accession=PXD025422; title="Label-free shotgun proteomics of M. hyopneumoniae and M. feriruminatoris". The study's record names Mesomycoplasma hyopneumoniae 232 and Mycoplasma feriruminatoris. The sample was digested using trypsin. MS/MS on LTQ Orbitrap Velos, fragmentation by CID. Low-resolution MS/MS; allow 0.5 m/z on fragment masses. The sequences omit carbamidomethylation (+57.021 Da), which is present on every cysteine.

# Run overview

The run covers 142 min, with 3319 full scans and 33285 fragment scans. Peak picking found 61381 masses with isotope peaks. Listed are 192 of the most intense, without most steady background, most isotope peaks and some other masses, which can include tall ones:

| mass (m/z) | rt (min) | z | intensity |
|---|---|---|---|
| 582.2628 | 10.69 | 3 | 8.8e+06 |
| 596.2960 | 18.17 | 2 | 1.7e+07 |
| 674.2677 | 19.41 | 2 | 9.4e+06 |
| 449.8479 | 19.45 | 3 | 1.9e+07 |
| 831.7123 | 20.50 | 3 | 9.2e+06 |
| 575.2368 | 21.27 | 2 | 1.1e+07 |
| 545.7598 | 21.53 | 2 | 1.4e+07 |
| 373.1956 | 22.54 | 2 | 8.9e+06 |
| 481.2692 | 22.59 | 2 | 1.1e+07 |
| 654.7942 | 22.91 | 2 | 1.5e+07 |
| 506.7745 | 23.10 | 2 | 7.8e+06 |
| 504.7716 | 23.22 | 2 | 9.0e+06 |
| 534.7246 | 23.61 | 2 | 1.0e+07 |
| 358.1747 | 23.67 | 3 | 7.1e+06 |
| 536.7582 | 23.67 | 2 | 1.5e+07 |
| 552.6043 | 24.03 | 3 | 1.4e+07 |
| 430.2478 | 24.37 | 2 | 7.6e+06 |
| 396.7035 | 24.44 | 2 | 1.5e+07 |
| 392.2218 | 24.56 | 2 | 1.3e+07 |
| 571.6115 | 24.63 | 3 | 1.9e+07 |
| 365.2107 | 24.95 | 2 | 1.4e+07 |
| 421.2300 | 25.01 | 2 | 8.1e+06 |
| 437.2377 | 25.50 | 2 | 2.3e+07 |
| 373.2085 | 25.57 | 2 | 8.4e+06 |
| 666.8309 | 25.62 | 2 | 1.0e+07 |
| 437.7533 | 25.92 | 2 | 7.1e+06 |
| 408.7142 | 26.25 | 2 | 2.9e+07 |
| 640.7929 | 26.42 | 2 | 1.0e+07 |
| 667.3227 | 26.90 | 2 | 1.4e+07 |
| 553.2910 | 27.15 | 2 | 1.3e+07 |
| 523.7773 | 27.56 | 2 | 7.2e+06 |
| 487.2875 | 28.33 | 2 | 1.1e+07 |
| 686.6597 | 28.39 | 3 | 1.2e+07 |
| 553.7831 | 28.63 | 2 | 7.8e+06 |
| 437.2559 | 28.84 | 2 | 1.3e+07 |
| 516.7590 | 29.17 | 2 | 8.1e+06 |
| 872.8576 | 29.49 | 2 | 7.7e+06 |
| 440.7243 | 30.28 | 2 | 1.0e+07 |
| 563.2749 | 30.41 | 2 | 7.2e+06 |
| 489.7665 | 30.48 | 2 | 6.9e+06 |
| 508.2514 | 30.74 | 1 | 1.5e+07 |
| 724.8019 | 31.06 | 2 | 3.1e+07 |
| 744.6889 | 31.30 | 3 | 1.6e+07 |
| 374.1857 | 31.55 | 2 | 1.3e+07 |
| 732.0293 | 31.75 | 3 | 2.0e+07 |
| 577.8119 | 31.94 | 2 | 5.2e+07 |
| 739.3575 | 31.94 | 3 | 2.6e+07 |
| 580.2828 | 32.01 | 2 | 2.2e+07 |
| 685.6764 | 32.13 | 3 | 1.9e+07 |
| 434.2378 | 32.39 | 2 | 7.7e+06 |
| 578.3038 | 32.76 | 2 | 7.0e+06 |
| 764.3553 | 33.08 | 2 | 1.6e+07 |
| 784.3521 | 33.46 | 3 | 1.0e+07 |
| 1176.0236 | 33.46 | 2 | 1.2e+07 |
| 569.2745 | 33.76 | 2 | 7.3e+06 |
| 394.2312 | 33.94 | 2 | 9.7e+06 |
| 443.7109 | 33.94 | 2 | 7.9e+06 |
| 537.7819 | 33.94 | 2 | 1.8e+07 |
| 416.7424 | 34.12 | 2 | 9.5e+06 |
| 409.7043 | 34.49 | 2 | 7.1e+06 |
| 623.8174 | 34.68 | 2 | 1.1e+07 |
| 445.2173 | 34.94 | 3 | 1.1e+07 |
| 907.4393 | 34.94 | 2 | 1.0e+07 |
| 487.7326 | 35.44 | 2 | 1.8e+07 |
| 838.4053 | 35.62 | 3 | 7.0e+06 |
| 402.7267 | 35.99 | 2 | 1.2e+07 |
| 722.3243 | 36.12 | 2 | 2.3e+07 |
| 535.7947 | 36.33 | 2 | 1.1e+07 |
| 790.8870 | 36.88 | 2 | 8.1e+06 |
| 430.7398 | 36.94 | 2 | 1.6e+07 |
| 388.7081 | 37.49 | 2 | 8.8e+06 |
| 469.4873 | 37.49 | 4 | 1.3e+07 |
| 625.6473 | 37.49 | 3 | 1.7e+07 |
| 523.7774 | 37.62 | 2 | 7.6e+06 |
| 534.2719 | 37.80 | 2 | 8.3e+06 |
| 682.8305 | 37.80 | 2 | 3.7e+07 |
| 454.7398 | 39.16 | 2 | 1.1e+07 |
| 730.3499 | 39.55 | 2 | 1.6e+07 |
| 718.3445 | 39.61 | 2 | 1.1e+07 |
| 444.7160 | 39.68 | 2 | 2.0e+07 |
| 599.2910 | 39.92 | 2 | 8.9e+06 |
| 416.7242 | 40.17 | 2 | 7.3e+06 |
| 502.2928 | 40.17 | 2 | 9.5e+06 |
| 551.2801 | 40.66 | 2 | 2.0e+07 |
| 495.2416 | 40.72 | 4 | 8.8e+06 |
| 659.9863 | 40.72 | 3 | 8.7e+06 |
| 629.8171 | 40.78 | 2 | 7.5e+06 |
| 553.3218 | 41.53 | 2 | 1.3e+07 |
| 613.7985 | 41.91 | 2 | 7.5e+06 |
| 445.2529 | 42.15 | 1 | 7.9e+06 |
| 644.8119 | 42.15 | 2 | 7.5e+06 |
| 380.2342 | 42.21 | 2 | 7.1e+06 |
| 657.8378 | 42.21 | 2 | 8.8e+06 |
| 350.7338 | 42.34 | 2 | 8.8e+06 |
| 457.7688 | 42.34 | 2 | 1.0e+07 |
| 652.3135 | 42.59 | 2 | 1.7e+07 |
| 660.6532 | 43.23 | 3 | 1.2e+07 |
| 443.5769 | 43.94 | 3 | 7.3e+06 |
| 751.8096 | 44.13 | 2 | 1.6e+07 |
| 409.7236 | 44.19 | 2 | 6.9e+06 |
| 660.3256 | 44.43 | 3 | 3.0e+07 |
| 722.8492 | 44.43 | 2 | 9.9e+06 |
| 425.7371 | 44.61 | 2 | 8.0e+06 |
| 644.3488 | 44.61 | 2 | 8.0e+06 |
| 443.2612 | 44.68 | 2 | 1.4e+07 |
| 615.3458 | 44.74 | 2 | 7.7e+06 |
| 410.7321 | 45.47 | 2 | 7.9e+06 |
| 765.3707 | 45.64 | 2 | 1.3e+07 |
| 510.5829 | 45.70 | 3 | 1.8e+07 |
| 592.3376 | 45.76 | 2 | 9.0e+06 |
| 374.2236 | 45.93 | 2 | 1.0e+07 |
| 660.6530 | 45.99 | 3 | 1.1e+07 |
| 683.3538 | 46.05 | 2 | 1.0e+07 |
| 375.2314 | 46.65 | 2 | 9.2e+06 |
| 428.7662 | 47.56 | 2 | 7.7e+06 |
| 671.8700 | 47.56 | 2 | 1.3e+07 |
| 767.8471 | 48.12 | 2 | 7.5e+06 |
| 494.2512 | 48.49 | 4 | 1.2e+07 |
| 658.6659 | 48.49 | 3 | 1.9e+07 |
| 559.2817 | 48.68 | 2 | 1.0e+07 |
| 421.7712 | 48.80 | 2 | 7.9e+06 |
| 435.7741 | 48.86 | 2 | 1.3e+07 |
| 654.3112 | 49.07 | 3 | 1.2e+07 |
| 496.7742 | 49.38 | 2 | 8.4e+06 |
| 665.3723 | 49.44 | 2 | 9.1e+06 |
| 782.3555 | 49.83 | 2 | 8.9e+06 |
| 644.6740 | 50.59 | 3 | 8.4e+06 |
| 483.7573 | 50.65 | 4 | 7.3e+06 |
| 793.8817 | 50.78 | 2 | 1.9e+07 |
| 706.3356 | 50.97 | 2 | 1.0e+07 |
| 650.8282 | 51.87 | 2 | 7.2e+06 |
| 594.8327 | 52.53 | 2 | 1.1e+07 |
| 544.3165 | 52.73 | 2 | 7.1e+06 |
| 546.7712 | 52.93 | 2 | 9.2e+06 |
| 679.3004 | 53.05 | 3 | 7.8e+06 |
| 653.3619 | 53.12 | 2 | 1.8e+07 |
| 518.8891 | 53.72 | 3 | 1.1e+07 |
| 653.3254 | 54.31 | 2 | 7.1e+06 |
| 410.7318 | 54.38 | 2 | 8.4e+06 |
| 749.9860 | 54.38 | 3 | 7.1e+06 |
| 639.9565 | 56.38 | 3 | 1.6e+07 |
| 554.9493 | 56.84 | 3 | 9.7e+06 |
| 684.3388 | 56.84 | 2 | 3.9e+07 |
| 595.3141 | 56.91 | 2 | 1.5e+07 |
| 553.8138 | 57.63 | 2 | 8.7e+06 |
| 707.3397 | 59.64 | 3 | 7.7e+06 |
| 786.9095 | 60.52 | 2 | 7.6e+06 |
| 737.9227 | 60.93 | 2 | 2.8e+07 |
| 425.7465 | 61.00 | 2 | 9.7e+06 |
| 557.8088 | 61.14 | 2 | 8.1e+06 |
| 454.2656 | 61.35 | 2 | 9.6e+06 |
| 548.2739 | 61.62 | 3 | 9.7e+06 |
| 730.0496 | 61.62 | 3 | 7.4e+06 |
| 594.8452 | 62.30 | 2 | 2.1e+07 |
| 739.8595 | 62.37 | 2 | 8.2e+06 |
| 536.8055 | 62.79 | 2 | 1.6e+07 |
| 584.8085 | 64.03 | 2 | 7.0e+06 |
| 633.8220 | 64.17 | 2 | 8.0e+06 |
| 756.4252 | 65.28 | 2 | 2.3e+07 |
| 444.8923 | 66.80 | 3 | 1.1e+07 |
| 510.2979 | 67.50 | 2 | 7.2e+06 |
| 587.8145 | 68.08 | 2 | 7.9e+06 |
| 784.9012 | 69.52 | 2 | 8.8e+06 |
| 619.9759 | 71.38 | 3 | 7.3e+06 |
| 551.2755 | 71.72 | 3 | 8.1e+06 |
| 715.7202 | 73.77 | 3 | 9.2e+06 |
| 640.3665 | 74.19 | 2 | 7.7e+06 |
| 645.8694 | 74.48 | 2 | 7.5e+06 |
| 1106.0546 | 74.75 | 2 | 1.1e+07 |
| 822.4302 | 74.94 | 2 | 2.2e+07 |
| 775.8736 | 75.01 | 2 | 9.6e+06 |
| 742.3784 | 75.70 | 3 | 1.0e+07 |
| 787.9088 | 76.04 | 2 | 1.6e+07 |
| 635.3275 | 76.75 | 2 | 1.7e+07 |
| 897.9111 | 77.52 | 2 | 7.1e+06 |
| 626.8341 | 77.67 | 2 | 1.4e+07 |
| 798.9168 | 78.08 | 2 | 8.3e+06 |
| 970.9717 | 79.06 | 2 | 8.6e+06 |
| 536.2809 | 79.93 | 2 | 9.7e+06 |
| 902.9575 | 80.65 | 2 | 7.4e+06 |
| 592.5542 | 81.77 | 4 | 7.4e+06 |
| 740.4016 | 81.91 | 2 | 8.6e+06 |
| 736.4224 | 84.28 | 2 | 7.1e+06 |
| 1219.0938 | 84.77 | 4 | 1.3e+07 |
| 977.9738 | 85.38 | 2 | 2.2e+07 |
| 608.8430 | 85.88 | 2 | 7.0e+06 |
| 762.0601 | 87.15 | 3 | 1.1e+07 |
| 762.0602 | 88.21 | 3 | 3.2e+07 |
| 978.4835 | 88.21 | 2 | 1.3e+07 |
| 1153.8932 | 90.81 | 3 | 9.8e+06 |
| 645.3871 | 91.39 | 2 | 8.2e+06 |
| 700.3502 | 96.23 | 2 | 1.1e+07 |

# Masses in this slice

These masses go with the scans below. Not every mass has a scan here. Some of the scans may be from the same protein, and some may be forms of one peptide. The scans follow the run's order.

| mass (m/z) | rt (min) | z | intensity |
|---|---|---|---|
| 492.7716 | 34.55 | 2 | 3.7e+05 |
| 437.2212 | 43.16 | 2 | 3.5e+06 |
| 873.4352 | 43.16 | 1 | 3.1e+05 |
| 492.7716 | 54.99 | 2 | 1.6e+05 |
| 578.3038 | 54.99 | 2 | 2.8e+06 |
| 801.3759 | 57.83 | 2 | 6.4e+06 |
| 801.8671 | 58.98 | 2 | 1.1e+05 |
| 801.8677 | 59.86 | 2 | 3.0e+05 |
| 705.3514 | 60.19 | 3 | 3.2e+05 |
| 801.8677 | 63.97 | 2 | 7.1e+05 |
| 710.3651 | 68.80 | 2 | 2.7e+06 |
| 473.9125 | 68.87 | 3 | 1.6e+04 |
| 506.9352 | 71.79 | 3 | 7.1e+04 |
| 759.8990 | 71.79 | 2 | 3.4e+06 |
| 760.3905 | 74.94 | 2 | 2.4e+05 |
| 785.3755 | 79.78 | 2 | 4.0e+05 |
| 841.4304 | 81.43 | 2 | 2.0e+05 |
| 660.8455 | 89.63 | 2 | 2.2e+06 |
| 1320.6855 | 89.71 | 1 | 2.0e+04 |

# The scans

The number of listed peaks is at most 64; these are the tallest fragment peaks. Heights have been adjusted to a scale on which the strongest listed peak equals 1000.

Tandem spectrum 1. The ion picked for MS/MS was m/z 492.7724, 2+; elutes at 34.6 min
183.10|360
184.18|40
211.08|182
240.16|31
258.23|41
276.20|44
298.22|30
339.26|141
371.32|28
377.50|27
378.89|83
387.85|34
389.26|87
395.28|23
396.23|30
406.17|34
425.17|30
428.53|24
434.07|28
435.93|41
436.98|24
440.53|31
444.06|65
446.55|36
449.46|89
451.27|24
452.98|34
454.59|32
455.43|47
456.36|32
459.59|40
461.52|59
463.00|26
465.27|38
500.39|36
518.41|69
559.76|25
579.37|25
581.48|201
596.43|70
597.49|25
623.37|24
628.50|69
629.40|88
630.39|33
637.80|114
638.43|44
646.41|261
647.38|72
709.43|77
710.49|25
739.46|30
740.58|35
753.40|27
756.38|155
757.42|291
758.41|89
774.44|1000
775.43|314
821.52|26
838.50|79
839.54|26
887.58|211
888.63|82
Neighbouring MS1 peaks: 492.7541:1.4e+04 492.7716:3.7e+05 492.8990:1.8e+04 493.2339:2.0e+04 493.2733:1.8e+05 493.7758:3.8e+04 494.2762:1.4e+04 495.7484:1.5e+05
Plausible peptides:
- PIQQELEK (prob. 0.99)
Peak annotations: [(276.20, "y2"), (389.26, "y3"), (518.41, "y4"), (646.41, "y5"), (774.44, "y6"), (887.58, "y7"), (211.08, "b2"), (339.26, "b3"), (596.43, "b5"), (709.43, "b6"), (838.50, "b7"), (258.23, "y2-18"), (371.32, "y3-18"), (500.39, "y4-18"), (629.40, "y5-17"), (756.38, "y6-18"), (757.42, "y6-17"), (378.89, "y6-18(2+)"), (579.37, "b5-17"), (821.52, "b7-17"), (183.10, "a2"), (597.49, "b5+i"), (630.39, "y5-17+i"), (647.38, "y5+i"), (710.49, "b6+i"), (758.41, "y6-17+i"), (775.43, "y6+i"), (839.54, "b7+i"), (888.63, "y7+i")]

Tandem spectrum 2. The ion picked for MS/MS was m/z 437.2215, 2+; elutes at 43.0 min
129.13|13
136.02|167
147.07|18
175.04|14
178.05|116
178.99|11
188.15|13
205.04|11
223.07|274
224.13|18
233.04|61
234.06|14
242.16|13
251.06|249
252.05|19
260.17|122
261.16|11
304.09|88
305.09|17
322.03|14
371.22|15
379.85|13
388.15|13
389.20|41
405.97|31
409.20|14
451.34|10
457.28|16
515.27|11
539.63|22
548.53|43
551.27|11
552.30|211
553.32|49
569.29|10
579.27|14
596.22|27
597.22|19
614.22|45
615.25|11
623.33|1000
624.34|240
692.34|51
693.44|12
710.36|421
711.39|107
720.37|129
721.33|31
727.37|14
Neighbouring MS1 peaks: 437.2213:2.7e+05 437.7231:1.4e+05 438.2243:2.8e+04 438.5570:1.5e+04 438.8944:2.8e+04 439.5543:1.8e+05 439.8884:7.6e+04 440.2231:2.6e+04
Plausible peptides:
- YSAYELK (prob. 0.99)
Peak annotations: [(260.17, "y2"), (389.20, "y3"), (552.30, "y4"), (623.33, "y5"), (710.36, "y6"), (251.06, "b2"), (614.22, "b5"), (692.34, "y6-18"), (233.04, "b2-18"), (304.09, "b3-18"), (596.22, "b5-18"), (223.07, "a2"), (553.32, "y4+i"), (615.25, "b5+i"), (624.34, "y5+i"), (693.44, "y6-18+i"), (711.39, "y6+i")]

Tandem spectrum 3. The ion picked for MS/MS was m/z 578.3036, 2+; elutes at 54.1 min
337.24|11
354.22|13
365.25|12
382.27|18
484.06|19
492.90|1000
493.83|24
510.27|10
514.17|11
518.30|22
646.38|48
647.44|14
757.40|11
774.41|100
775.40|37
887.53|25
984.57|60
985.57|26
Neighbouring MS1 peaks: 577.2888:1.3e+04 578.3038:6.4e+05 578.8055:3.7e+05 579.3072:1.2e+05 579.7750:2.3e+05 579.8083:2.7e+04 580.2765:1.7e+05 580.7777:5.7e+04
Relative to scan 1, this peptide measures about 171.06 Da heavier. Recurring here: that scan's y4, y5, y6 and y7. Shifted by that mass: that scan's b2 to 382.27 (b4 here), b3 to 510.27 (b5 here).
Plausible peptides:
- GNPIQQELEK (prob. 0.99)
Peak annotations: [(518.30, "y4"), (646.38, "y5"), (774.41, "y6"), (887.53, "y7"), (984.57, "y8"), (492.90, "y8(2+)"), (382.27, "b4"), (510.27, "b5"), (365.25, "b4-17"), (647.44, "y5+i"), (775.40, "y6+i"), (985.57, "y8+i")]

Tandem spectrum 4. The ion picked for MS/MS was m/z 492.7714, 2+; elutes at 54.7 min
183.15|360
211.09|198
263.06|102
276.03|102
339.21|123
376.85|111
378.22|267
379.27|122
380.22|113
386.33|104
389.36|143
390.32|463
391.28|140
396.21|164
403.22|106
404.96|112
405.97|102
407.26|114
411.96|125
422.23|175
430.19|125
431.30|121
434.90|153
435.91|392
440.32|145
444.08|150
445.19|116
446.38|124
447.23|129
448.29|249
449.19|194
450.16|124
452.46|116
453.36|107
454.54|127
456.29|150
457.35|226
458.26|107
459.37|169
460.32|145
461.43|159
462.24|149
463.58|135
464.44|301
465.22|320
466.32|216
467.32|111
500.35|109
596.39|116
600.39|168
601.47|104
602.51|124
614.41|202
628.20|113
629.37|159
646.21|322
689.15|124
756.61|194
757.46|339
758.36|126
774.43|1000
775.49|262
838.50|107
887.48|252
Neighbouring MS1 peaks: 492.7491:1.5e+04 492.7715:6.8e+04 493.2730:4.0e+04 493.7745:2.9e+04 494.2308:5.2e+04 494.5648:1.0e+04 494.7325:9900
Same precursor as scan 1, but 20 min later. Shared peaks include that scan's b3, b5, b7, y2, y3, y5, y6 and y7.
Plausible peptides:
- PIQQELEK (prob. 0.99)
Peak annotations: [(276.03, "y2"), (389.36, "y3"), (646.21, "y5"), (774.43, "y6"), (887.48, "y7"), (211.09, "b2"), (339.21, "b3"), (596.39, "b5"), (838.50, "b7"), (183.15, "a2"), (775.49, "y6+i")]

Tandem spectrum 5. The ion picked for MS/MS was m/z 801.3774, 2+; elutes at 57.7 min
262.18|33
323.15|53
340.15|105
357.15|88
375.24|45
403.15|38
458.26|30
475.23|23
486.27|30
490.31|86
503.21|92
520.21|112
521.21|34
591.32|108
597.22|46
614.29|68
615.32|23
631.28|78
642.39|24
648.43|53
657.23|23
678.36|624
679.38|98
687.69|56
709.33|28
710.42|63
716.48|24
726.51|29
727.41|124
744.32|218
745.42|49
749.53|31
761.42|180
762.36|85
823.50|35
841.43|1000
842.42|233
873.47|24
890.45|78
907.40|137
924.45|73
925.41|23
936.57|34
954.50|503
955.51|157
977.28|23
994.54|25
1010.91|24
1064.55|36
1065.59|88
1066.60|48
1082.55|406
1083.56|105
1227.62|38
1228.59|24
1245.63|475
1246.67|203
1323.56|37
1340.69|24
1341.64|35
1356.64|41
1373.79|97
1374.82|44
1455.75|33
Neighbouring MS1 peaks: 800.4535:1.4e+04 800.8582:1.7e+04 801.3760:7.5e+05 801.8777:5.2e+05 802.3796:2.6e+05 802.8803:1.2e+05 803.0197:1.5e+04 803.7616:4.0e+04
Plausible peptides:
- NNQYQIYSTDIDK (prob. 0.99)
Peak annotations: [(262.18, "y2"), (375.24, "y3"), (490.31, "y4"), (591.32, "y5"), (678.36, "y6"), (841.43, "y7"), (954.50, "y8"), (1082.55, "y9"), (1245.63, "y10"), (1373.79, "y11"), (357.15, "b3"), (520.21, "b4"), (648.43, "b5"), (761.42, "b6"), (924.45, "b7"), (1340.69, "b11"), (1455.75, "b12"), (823.50, "y7-18"), (936.57, "y8-18"), (1064.55, "y9-18"), (1065.59, "y9-17"), (1356.64, "y11-17"), (340.15, "b3-17"), (503.21, "b4-17"), (631.28, "b5-17"), (744.32, "b6-17"), (907.40, "b7-17"), (994.54, "b8-17"), (1323.56, "b11-17"), (521.21, "b4+i"), (679.38, "y6+i"), (745.42, "b6-17+i"), (762.36, "b6+i"), (842.42, "y7+i"), (925.41, "b7+i"), (955.51, "y8+i"), (1066.60, "y9-17+i"), (1083.56, "y9+i"), (1246.67, "y10+i"), (1374.82, "y11+i")]

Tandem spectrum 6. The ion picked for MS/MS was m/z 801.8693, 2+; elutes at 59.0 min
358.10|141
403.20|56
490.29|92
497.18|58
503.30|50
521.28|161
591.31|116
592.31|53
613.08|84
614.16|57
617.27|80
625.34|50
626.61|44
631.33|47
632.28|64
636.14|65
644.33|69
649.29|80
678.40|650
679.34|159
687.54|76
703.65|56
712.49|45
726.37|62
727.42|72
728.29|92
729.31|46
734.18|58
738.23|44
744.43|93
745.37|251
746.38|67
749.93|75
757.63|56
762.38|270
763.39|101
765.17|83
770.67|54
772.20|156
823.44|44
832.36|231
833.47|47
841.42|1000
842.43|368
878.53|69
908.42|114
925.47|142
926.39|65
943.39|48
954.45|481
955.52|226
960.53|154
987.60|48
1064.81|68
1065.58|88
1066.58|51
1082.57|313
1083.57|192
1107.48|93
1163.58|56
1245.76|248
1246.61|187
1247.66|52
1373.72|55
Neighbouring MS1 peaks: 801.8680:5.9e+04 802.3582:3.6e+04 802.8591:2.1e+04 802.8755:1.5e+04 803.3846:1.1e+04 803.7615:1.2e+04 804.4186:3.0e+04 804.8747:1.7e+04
Against scan 5, the neutral mass is about 0.98 Da heavier. Recurring here: scan 5's y4, y5, y6, y7, y8, y9, y10 and y11.
Plausible peptides:
- N(deam)NQYQIYSTDIDK (prob. 0.70)
- NN(deam)QYQIYSTDIDK (prob. 0.25)
Too few site-determining ions to place the modification firmly.
Peak annotations (top candidate): [(490.29, "y4"), (591.31, "y5"), (678.40, "y6"), (841.42, "y7"), (954.45, "y8"), (1082.57, "y9"), (1245.76, "y10"), (1373.72, "y11"), (687.54, "y11(2+)"), (358.10, "b3"), (521.28, "b4"), (649.29, "b5"), (762.38, "b6"), (925.47, "b7"), (823.44, "y7-18"), (1065.58, "y9-17"), (503.30, "b4-18"), (631.33, "b5-18"), (632.28, "b5-17"), (745.37, "b6-17"), (908.42, "b7-17"), (744.43, "y12(2+) or b6-18"), (592.31, "y5+i"), (679.34, "y6+i"), (746.38, "b6-17+i"), (763.39, "b6+i"), (842.43, "y7+i"), (926.39, "b7+i"), (955.52, "y8+i"), (1066.58, "y9-17+i"), (1083.57, "y9+i"), (1246.61, "y10+i")]

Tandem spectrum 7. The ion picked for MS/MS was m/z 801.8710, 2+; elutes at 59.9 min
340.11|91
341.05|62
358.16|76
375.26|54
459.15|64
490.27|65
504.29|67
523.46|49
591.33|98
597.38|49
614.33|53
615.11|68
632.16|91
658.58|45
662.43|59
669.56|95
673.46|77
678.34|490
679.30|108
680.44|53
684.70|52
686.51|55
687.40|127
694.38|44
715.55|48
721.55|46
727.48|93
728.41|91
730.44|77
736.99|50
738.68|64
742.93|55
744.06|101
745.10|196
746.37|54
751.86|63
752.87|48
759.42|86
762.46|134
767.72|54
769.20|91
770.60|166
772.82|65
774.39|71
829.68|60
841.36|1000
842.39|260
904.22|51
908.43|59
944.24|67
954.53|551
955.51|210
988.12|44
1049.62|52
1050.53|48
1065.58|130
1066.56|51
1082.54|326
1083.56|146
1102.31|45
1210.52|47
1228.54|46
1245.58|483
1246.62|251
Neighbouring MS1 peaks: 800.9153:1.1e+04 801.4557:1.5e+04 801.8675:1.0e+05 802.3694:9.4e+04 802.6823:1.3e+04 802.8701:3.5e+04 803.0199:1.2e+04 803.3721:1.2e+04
Relative to scan 5, this peptide measures about 0.99 Da heavier. Recurring here: that scan's y3, y4, y5, y6, y7, y8, y9 and y10.
Plausible peptides:
- NN(deam)QYQIYSTDIDK (prob. 0.55)
- N(deam)NQYQIYSTDIDK (prob. 0.40)
Too few site-determining ions to place the modification firmly.
Peak annotations (top candidate): [(375.26, "y3"), (490.27, "y4"), (591.33, "y5"), (678.34, "y6"), (841.36, "y7"), (954.53, "y8"), (1082.54, "y9"), (1245.58, "y10"), (687.40, "y11(2+)"), (745.10, "y12(2+)"), (762.46, "b6"), (1065.58, "y9-17"), (340.11, "b3-18"), (504.29, "b4-17"), (632.16, "b5-17"), (908.43, "b7-17"), (1210.52, "b10-18"), (679.30, "y6+i"), (842.39, "y7+i"), (955.51, "y8+i"), (1066.56, "y9-17+i"), (1083.56, "y9+i"), (1246.62, "y10+i")]

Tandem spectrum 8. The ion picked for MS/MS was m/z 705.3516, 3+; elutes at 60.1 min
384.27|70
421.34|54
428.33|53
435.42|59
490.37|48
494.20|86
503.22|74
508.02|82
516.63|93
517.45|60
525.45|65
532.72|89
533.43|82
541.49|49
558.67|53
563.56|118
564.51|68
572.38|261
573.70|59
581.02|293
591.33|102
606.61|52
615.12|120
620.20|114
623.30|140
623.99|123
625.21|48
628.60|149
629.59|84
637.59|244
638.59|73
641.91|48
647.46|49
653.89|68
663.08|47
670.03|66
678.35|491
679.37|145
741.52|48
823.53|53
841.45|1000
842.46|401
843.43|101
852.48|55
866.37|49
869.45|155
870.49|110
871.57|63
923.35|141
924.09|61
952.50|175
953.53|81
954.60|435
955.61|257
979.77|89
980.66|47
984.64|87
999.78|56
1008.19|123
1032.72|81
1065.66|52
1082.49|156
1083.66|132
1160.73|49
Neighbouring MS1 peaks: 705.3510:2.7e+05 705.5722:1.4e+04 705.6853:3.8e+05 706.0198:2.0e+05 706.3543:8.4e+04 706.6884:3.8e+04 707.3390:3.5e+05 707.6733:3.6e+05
Plausible peptides:
- VGINKN(deam)NQYQIYSTDIDK (prob. 0.45)
- VGINKNN(deam)QYQIYSTDIDK (prob. 0.35)
- VGIN(deam)KNNQYQIYSTDIDK (prob. 0.05)
- VGINKNNQ(deam)YQIYSTDIDK (prob. 0.05)
Too few site-determining ions to place the modification firmly.
Peak annotations (top candidate): [(490.37, "y4"), (591.33, "y5"), (678.35, "y6"), (841.45, "y7"), (421.34, "y7(2+)"), (954.60, "y8"), (1082.49, "y9"), (623.30, "y10(2+)"), (923.35, "y15(2+)"), (979.77, "y16(2+)"), (1008.19, "y17(2+)"), (384.27, "b4"), (741.52, "b7"), (869.45, "b8"), (435.42, "b8(2+)"), (516.63, "b9(2+)"), (1160.73, "b10"), (581.02, "b10(2+)"), (637.59, "b11(2+)"), (984.64, "b17(2+)"), (852.48, "b8-17"), (508.02, "b9-18(2+)"), (679.37, "y6+i"), (842.46, "y7+i"), (955.61, "y8+i"), (1083.66, "y9+i")]

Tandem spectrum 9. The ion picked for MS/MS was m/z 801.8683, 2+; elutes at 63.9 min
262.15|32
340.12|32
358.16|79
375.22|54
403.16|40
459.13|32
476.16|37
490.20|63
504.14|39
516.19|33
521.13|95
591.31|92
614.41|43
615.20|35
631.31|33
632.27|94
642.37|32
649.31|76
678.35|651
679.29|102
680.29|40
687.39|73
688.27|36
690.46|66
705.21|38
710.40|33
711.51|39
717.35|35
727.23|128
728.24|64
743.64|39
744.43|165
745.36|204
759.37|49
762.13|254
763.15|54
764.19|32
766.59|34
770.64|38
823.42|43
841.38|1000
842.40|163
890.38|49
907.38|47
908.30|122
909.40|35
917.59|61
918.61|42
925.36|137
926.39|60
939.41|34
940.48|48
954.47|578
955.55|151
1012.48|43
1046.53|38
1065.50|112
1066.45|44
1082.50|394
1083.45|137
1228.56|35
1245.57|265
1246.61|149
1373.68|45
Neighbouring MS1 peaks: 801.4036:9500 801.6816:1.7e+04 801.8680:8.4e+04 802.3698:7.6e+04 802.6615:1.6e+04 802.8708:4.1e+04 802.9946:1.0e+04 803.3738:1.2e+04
Compared with scan 5, the neutral mass is about 0.98 Da heavier. The peaks in common include scan 5's y4, y5, y6, y7, y8, y9, y10 and y11.
Plausible peptides:
- N(deam)NQYQIYSTDIDK (prob. 0.70)
- NN(deam)QYQIYSTDIDK (prob. 0.30)
Too few site-determining ions to place the modification firmly.
Peak annotations (top candidate): [(262.15, "y2"), (375.22, "y3"), (490.20, "y4"), (591.31, "y5"), (678.35, "y6"), (841.38, "y7"), (954.47, "y8"), (1082.50, "y9"), (1245.57, "y10"), (1373.68, "y11"), (687.39, "y11(2+)"), (521.13, "b4"), (649.31, "b5"), (925.36, "b7"), (1012.48, "b8"), (823.42, "y7-18"), (1065.50, "y9-17"), (340.12, "b3-18"), (504.14, "b4-17"), (631.31, "b5-18"), (632.27, "b5-17"), (745.36, "b6-17"), (907.38, "b7-18"), (908.30, "b7-17"), (744.43, "y12(2+) or b6-18"), (679.29, "y6+i"), (842.40, "y7+i"), (909.40, "b7-17+i"), (926.39, "b7+i"), (955.55, "y8+i"), (1066.45, "y9-17+i"), (1083.45, "y9+i"), (1246.61, "y10+i")]

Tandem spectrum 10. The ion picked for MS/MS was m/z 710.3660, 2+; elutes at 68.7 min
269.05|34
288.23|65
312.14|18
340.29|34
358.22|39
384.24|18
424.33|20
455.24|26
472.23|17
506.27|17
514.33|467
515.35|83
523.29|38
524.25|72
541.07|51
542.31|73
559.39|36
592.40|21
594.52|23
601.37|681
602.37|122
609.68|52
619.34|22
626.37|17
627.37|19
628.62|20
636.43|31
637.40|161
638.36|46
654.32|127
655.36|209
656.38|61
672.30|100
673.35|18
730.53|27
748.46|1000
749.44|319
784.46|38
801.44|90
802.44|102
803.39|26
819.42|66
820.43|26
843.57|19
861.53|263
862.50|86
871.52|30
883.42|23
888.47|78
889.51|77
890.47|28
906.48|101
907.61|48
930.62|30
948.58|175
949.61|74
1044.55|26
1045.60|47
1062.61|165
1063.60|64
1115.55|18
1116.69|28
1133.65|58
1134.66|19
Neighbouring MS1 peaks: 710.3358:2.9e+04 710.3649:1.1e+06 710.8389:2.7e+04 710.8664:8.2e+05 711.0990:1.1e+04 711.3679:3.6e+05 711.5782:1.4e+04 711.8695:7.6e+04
Plausible peptides:
- GASAANSIFSPEIR (prob. 0.99)
Peak annotations: [(288.23, "y2"), (514.33, "y4"), (601.37, "y5"), (748.46, "y6"), (861.53, "y7"), (948.58, "y8"), (1062.61, "y9"), (1133.65, "y10"), (358.22, "b5"), (472.23, "b6"), (559.39, "b7"), (672.30, "b8"), (819.42, "b9"), (906.48, "b10"), (930.62, "y8-18"), (1044.55, "y9-18"), (1045.60, "y9-17"), (1116.69, "y10-17"), (637.40, "y12-18(2+)"), (340.29, "b5-18"), (455.24, "b6-17"), (542.31, "b7-17"), (654.32, "b8-18"), (655.36, "b8-17"), (801.44, "b9-18"), (802.44, "b9-17"), (888.47, "b10-18"), (515.35, "y4+i"), (602.37, "y5+i"), (656.38, "b8-17+i"), (673.35, "b8+i"), (749.44, "y6+i"), (803.39, "b9-17+i"), (820.43, "b9+i"), (862.50, "y7+i"), (907.61, "b10+i"), (949.61, "y8+i"), (1063.60, "y9+i"), (1134.66, "y10+i")]

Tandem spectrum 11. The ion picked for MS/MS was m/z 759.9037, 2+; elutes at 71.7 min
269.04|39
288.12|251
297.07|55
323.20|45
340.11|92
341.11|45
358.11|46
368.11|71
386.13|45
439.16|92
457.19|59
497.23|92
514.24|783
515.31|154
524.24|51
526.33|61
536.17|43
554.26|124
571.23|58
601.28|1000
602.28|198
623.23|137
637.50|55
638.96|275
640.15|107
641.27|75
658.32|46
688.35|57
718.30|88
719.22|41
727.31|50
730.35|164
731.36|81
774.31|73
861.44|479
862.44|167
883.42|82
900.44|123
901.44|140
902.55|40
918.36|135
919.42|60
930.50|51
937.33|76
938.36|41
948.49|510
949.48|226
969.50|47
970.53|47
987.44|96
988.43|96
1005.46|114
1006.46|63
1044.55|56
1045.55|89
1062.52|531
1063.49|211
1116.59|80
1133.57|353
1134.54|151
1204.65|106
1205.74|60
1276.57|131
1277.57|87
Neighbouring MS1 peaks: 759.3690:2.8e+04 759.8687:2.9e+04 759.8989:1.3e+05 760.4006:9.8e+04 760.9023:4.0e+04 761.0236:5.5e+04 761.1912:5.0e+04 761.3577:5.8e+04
Against scan 10, this peptide measures about 99.08 Da heavier. Shared peaks include scan 10's y2, y4, y5, y7, y8, y9 and y10. Shifted by that mass: scan 10's b5 to 457.19 (b6 here), b6 to 571.23 (b7 here), b7 to 658.32 (b8 here), b9 to 918.36 (b10 here), b10 to 1005.46 (b11 here).
Plausible peptides:
- VGASAANSIFSPEIR (prob. 0.90)
Peak annotations: [(288.12, "y2"), (514.24, "y4"), (601.28, "y5"), (861.44, "y7"), (948.49, "y8"), (1062.52, "y9"), (1133.57, "y10"), (1204.65, "y11"), (386.13, "b5"), (457.19, "b6"), (571.23, "b7"), (658.32, "b8"), (918.36, "b10"), (1005.46, "b11"), (497.23, "y4-17"), (730.35, "y6-18"), (930.50, "y8-18"), (1044.55, "y9-18"), (1045.55, "y9-17"), (1116.59, "y10-17"), (297.07, "b4-18"), (368.11, "b5-18"), (439.16, "b6-18"), (554.26, "b7-17"), (900.44, "b10-18"), (901.44, "b10-17"), (987.44, "b11-18"), (358.11, "a5"), (515.31, "y4+i"), (602.28, "y5+i"), (862.44, "y7+i"), (902.55, "b10-17+i"), (919.42, "b10+i"), (949.48, "y8+i"), (1006.46, "b11+i"), (1063.49, "y9+i"), (1134.54, "y10+i"), (1205.74, "y11+i")]

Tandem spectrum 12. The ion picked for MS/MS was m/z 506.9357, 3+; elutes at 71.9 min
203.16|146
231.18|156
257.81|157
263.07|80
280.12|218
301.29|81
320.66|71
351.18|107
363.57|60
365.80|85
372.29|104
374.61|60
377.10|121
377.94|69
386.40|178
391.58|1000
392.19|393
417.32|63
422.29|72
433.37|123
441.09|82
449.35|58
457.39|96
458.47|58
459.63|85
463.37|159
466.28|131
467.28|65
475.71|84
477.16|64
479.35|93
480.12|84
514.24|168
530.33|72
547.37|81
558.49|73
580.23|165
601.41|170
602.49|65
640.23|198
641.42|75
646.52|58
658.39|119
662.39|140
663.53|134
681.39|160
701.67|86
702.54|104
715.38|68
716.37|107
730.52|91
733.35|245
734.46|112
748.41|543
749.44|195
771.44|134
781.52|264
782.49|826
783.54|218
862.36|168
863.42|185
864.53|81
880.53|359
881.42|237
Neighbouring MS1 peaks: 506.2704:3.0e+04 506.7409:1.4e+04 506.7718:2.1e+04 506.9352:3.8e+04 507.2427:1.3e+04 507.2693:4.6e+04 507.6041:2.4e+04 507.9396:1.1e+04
Same neutral mass as scan 11, in a different charge state and at about the same time. The peaks in common include that scan's b6, b8, y4 and y5.
Plausible peptides:
- VGASAANSIFSPEIR (prob. 0.99)
Peak annotations: [(417.32, "y3"), (514.24, "y4"), (257.81, "y4(2+)"), (601.41, "y5"), (748.41, "y6"), (646.52, "y12(2+)"), (457.39, "b6"), (658.39, "b8"), (771.44, "b9"), (730.52, "y6-18"), (422.29, "y7-18(2+)"), (558.49, "y10-18(2+)"), (320.66, "b8-18(2+)"), (386.40, "b9(2+) or b5"), (602.49, "y5+i"), (749.44, "y6+i")]

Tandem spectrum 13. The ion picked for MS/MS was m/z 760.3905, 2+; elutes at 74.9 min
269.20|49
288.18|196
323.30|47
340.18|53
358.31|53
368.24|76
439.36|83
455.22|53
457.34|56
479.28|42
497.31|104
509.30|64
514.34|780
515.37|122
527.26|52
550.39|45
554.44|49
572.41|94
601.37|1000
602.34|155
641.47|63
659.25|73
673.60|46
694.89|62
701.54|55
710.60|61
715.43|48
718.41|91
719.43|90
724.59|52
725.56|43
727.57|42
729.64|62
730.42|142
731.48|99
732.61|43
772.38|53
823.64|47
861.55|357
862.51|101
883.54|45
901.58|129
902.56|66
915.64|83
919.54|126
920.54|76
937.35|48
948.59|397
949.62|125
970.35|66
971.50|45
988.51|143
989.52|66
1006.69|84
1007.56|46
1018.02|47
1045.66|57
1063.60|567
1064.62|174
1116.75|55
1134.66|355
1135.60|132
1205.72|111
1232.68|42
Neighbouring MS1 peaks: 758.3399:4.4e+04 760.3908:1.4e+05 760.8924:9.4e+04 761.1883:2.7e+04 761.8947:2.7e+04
Compared with scan 11, the neutral mass is about 0.97 Da heavier. Shared peaks include that scan's b6, y2, y4, y5, y7 and y8.
Plausible peptides:
- VGASAAN(deam)SIFSPEIR (prob. 0.99)
Peak annotations: [(288.18, "y2"), (514.34, "y4"), (601.37, "y5"), (861.55, "y7"), (948.59, "y8"), (1063.60, "y9"), (1134.66, "y10"), (1205.72, "y11"), (457.34, "b6"), (572.41, "b7"), (659.25, "b8"), (772.38, "b9"), (919.54, "b10"), (1006.69, "b11"), (1232.68, "b13"), (497.31, "y4-17"), (730.42, "y6-18"), (1045.66, "y9-18"), (368.24, "b5-18"), (439.36, "b6-18"), (554.44, "b7-18"), (641.47, "b8-18"), (901.58, "b10-18"), (988.51, "b11-18"), (358.31, "a5"), (515.37, "y4+i"), (602.34, "y5+i"), (862.51, "y7+i"), (920.54, "b10+i"), (949.62, "y8+i"), (1007.56, "b11+i"), (1064.62, "y9+i"), (1135.60, "y10+i")]

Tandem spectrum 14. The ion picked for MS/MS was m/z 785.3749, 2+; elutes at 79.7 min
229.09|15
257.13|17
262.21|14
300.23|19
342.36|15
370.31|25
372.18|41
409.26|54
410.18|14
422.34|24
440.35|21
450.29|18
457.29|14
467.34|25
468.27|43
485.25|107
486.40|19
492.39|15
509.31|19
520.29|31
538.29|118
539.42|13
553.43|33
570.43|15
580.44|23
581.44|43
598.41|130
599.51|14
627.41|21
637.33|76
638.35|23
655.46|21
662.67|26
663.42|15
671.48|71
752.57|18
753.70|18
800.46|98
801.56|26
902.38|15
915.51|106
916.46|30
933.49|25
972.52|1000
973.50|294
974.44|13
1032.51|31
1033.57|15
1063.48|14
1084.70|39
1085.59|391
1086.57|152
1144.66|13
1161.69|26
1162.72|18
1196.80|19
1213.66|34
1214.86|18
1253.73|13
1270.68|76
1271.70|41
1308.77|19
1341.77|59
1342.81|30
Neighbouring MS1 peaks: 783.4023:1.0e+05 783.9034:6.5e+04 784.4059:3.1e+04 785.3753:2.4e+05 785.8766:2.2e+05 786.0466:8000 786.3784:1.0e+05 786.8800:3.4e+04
Plausible peptides:
- IDAGQIGDYVEFDK (prob. 0.99)
Peak annotations: [(262.21, "y2"), (409.26, "y3"), (538.29, "y4"), (800.46, "y6"), (915.51, "y7"), (972.52, "y8"), (1085.59, "y9"), (1213.66, "y10"), (1270.68, "y11"), (1341.77, "y12"), (671.48, "y12(2+)"), (485.25, "b5"), (598.41, "b6"), (655.46, "b7"), (933.49, "b9"), (1032.51, "b10"), (1161.69, "b11"), (520.29, "y4-18"), (467.34, "b5-18"), (468.27, "b5-17"), (580.44, "b6-18"), (581.44, "b6-17"), (410.18, "y3+i"), (486.40, "b5+i"), (539.42, "y4+i"), (599.51, "b6+i"), (801.56, "y6+i"), (973.50, "y8+i"), (1033.57, "b10+i"), (1086.57, "y9+i"), (1162.72, "b11+i"), (1271.70, "y11+i"), (1342.81, "y12+i")]

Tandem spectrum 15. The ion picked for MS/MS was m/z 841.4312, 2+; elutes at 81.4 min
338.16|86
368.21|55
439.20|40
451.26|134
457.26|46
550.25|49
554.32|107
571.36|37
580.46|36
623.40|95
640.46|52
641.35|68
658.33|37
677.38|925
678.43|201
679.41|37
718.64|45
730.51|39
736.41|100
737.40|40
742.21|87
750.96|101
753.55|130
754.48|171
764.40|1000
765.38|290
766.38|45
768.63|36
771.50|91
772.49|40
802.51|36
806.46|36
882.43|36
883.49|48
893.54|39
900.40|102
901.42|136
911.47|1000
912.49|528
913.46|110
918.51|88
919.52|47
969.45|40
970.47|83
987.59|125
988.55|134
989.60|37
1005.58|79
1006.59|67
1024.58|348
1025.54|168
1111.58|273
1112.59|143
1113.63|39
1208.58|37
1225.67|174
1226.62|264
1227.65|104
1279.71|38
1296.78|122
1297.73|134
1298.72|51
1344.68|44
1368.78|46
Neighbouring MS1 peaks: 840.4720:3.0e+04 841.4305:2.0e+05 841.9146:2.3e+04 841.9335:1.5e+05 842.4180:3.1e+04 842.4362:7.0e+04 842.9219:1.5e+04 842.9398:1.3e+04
Relative to scan 11, the neutral mass is about 163.06 Da heavier. Recurring here: that scan's b6, b7, b8, b10 and b11. Shifted by that mass: scan 11's y2 to 451.26 (y3 here), y4 to 677.38 (y5 here), y5 to 764.40 (y6 here), y7 to 1024.58 (y8 here), y8 to 1111.58 (y9 here).
Plausible peptides:
- VGASAANSIFSPEIRY (prob. 0.99)
Peak annotations: [(338.16, "y2"), (451.26, "y3"), (580.46, "y4"), (677.38, "y5"), (764.40, "y6"), (911.47, "y7"), (1024.58, "y8"), (1111.58, "y9"), (1225.67, "y10"), (1296.78, "y11"), (457.26, "b6"), (571.36, "b7"), (658.33, "b8"), (771.50, "b9"), (918.51, "b10"), (1005.58, "b11"), (1344.68, "b14"), (750.96, "b15(2+)"), (893.54, "y7-18"), (1208.58, "y10-17"), (1279.71, "y11-17"), (368.21, "b5-18"), (439.20, "b6-18"), (554.32, "b7-17"), (641.35, "b8-17"), (900.40, "b10-18"), (901.42, "b10-17"), (987.59, "b11-18"), (988.55, "b11-17"), (754.48, "b9-17 or y14-18(2+)"), (678.43, "y5+i"), (765.38, "y6+i"), (772.49, "b9+i"), (912.49, "y7+i"), (919.52, "b10+i"), (989.60, "b11-17+i"), (1025.54, "y8+i"), (1112.59, "y9+i")]

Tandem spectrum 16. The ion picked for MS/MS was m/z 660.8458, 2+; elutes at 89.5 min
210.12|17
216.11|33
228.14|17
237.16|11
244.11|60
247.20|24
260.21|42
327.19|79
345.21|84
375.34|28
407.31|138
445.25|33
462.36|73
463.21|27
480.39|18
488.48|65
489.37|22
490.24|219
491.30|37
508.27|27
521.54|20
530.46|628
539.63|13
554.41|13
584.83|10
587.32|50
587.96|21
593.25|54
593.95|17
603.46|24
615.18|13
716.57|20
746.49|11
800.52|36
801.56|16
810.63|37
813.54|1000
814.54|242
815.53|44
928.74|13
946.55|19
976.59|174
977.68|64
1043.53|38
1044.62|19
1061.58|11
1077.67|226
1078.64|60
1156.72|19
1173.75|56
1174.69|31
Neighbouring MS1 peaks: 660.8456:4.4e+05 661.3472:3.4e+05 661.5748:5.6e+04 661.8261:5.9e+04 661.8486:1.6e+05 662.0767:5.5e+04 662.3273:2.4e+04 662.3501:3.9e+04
Plausible peptides:
- GWTYPIDIDIK (prob. 0.99)
Peak annotations: [(260.21, "y2"), (375.34, "y3"), (488.48, "y4"), (603.46, "y5"), (813.54, "y7"), (407.31, "y7(2+)"), (976.59, "y8"), (1077.67, "y9"), (244.11, "b2"), (345.21, "b3"), (508.27, "b4"), (946.55, "b8"), (1061.58, "b9"), (530.46, "y9-18(2+)"), (327.19, "b3-18"), (490.24, "b4-18"), (587.32, "b5-18"), (1043.53, "b9-18"), (216.11, "a2"), (489.37, "y4+i"), (491.30, "b4-18+i"), (814.54, "y7+i"), (977.68, "y8+i"), (1044.62, "b9-18+i"), (1078.64, "y9+i")]

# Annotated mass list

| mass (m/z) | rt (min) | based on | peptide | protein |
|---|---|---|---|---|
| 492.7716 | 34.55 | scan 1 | PIQQELEK | p110 |
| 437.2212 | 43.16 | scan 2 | YSAYELK | p110 |
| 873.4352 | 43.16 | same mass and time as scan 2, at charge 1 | YSAYELK | p110 |
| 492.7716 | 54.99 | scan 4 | PIQQELEK | p110 |
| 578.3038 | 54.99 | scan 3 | GNPIQQELEK | p110 |
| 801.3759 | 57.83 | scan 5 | NNQYQIYSTDIDK | p110 |
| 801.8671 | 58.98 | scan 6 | N(deam)NQYQIYSTDIDK (site uncertain) | p110 |
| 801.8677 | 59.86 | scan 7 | NN(deam)QYQIYSTDIDK (site uncertain) | p110 |
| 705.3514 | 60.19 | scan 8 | VGINKN(deam)NQYQIYSTDIDK (site uncertain) | p110 |
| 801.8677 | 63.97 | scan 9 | N(deam)NQYQIYSTDIDK (site uncertain) | p110 |
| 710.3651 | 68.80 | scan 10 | GASAANSIFSPEIR | p110 |
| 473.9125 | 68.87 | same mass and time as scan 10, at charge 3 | GASAANSIFSPEIR | p110 |
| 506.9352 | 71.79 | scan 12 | VGASAANSIFSPEIR | p110 |
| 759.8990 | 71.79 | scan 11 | VGASAANSIFSPEIR | p110 |
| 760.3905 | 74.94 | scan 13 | VGASAAN(deam)SIFSPEIR | p110 |
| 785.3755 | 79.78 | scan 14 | IDAGQIGDYVEFDK | p110 |
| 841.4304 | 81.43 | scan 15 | VGASAANSIFSPEIRY | p110 |
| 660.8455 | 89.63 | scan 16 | GWTYPIDIDIK | p110 |
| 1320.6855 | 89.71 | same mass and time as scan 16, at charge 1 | GWTYPIDIDIK | p110 |

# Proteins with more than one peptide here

- Scans 1, 2, 3, 4, 5, 6, 7, 8, 9, 10, 11, 12, 13, 14, 15 and 16: 10 peptides of P110 membrane protein (p110, Q600G1, Mesomycoplasma hyopneumoniae). These scans cover residues 706-719, 735-777 and 785-802 of its 1410 residues.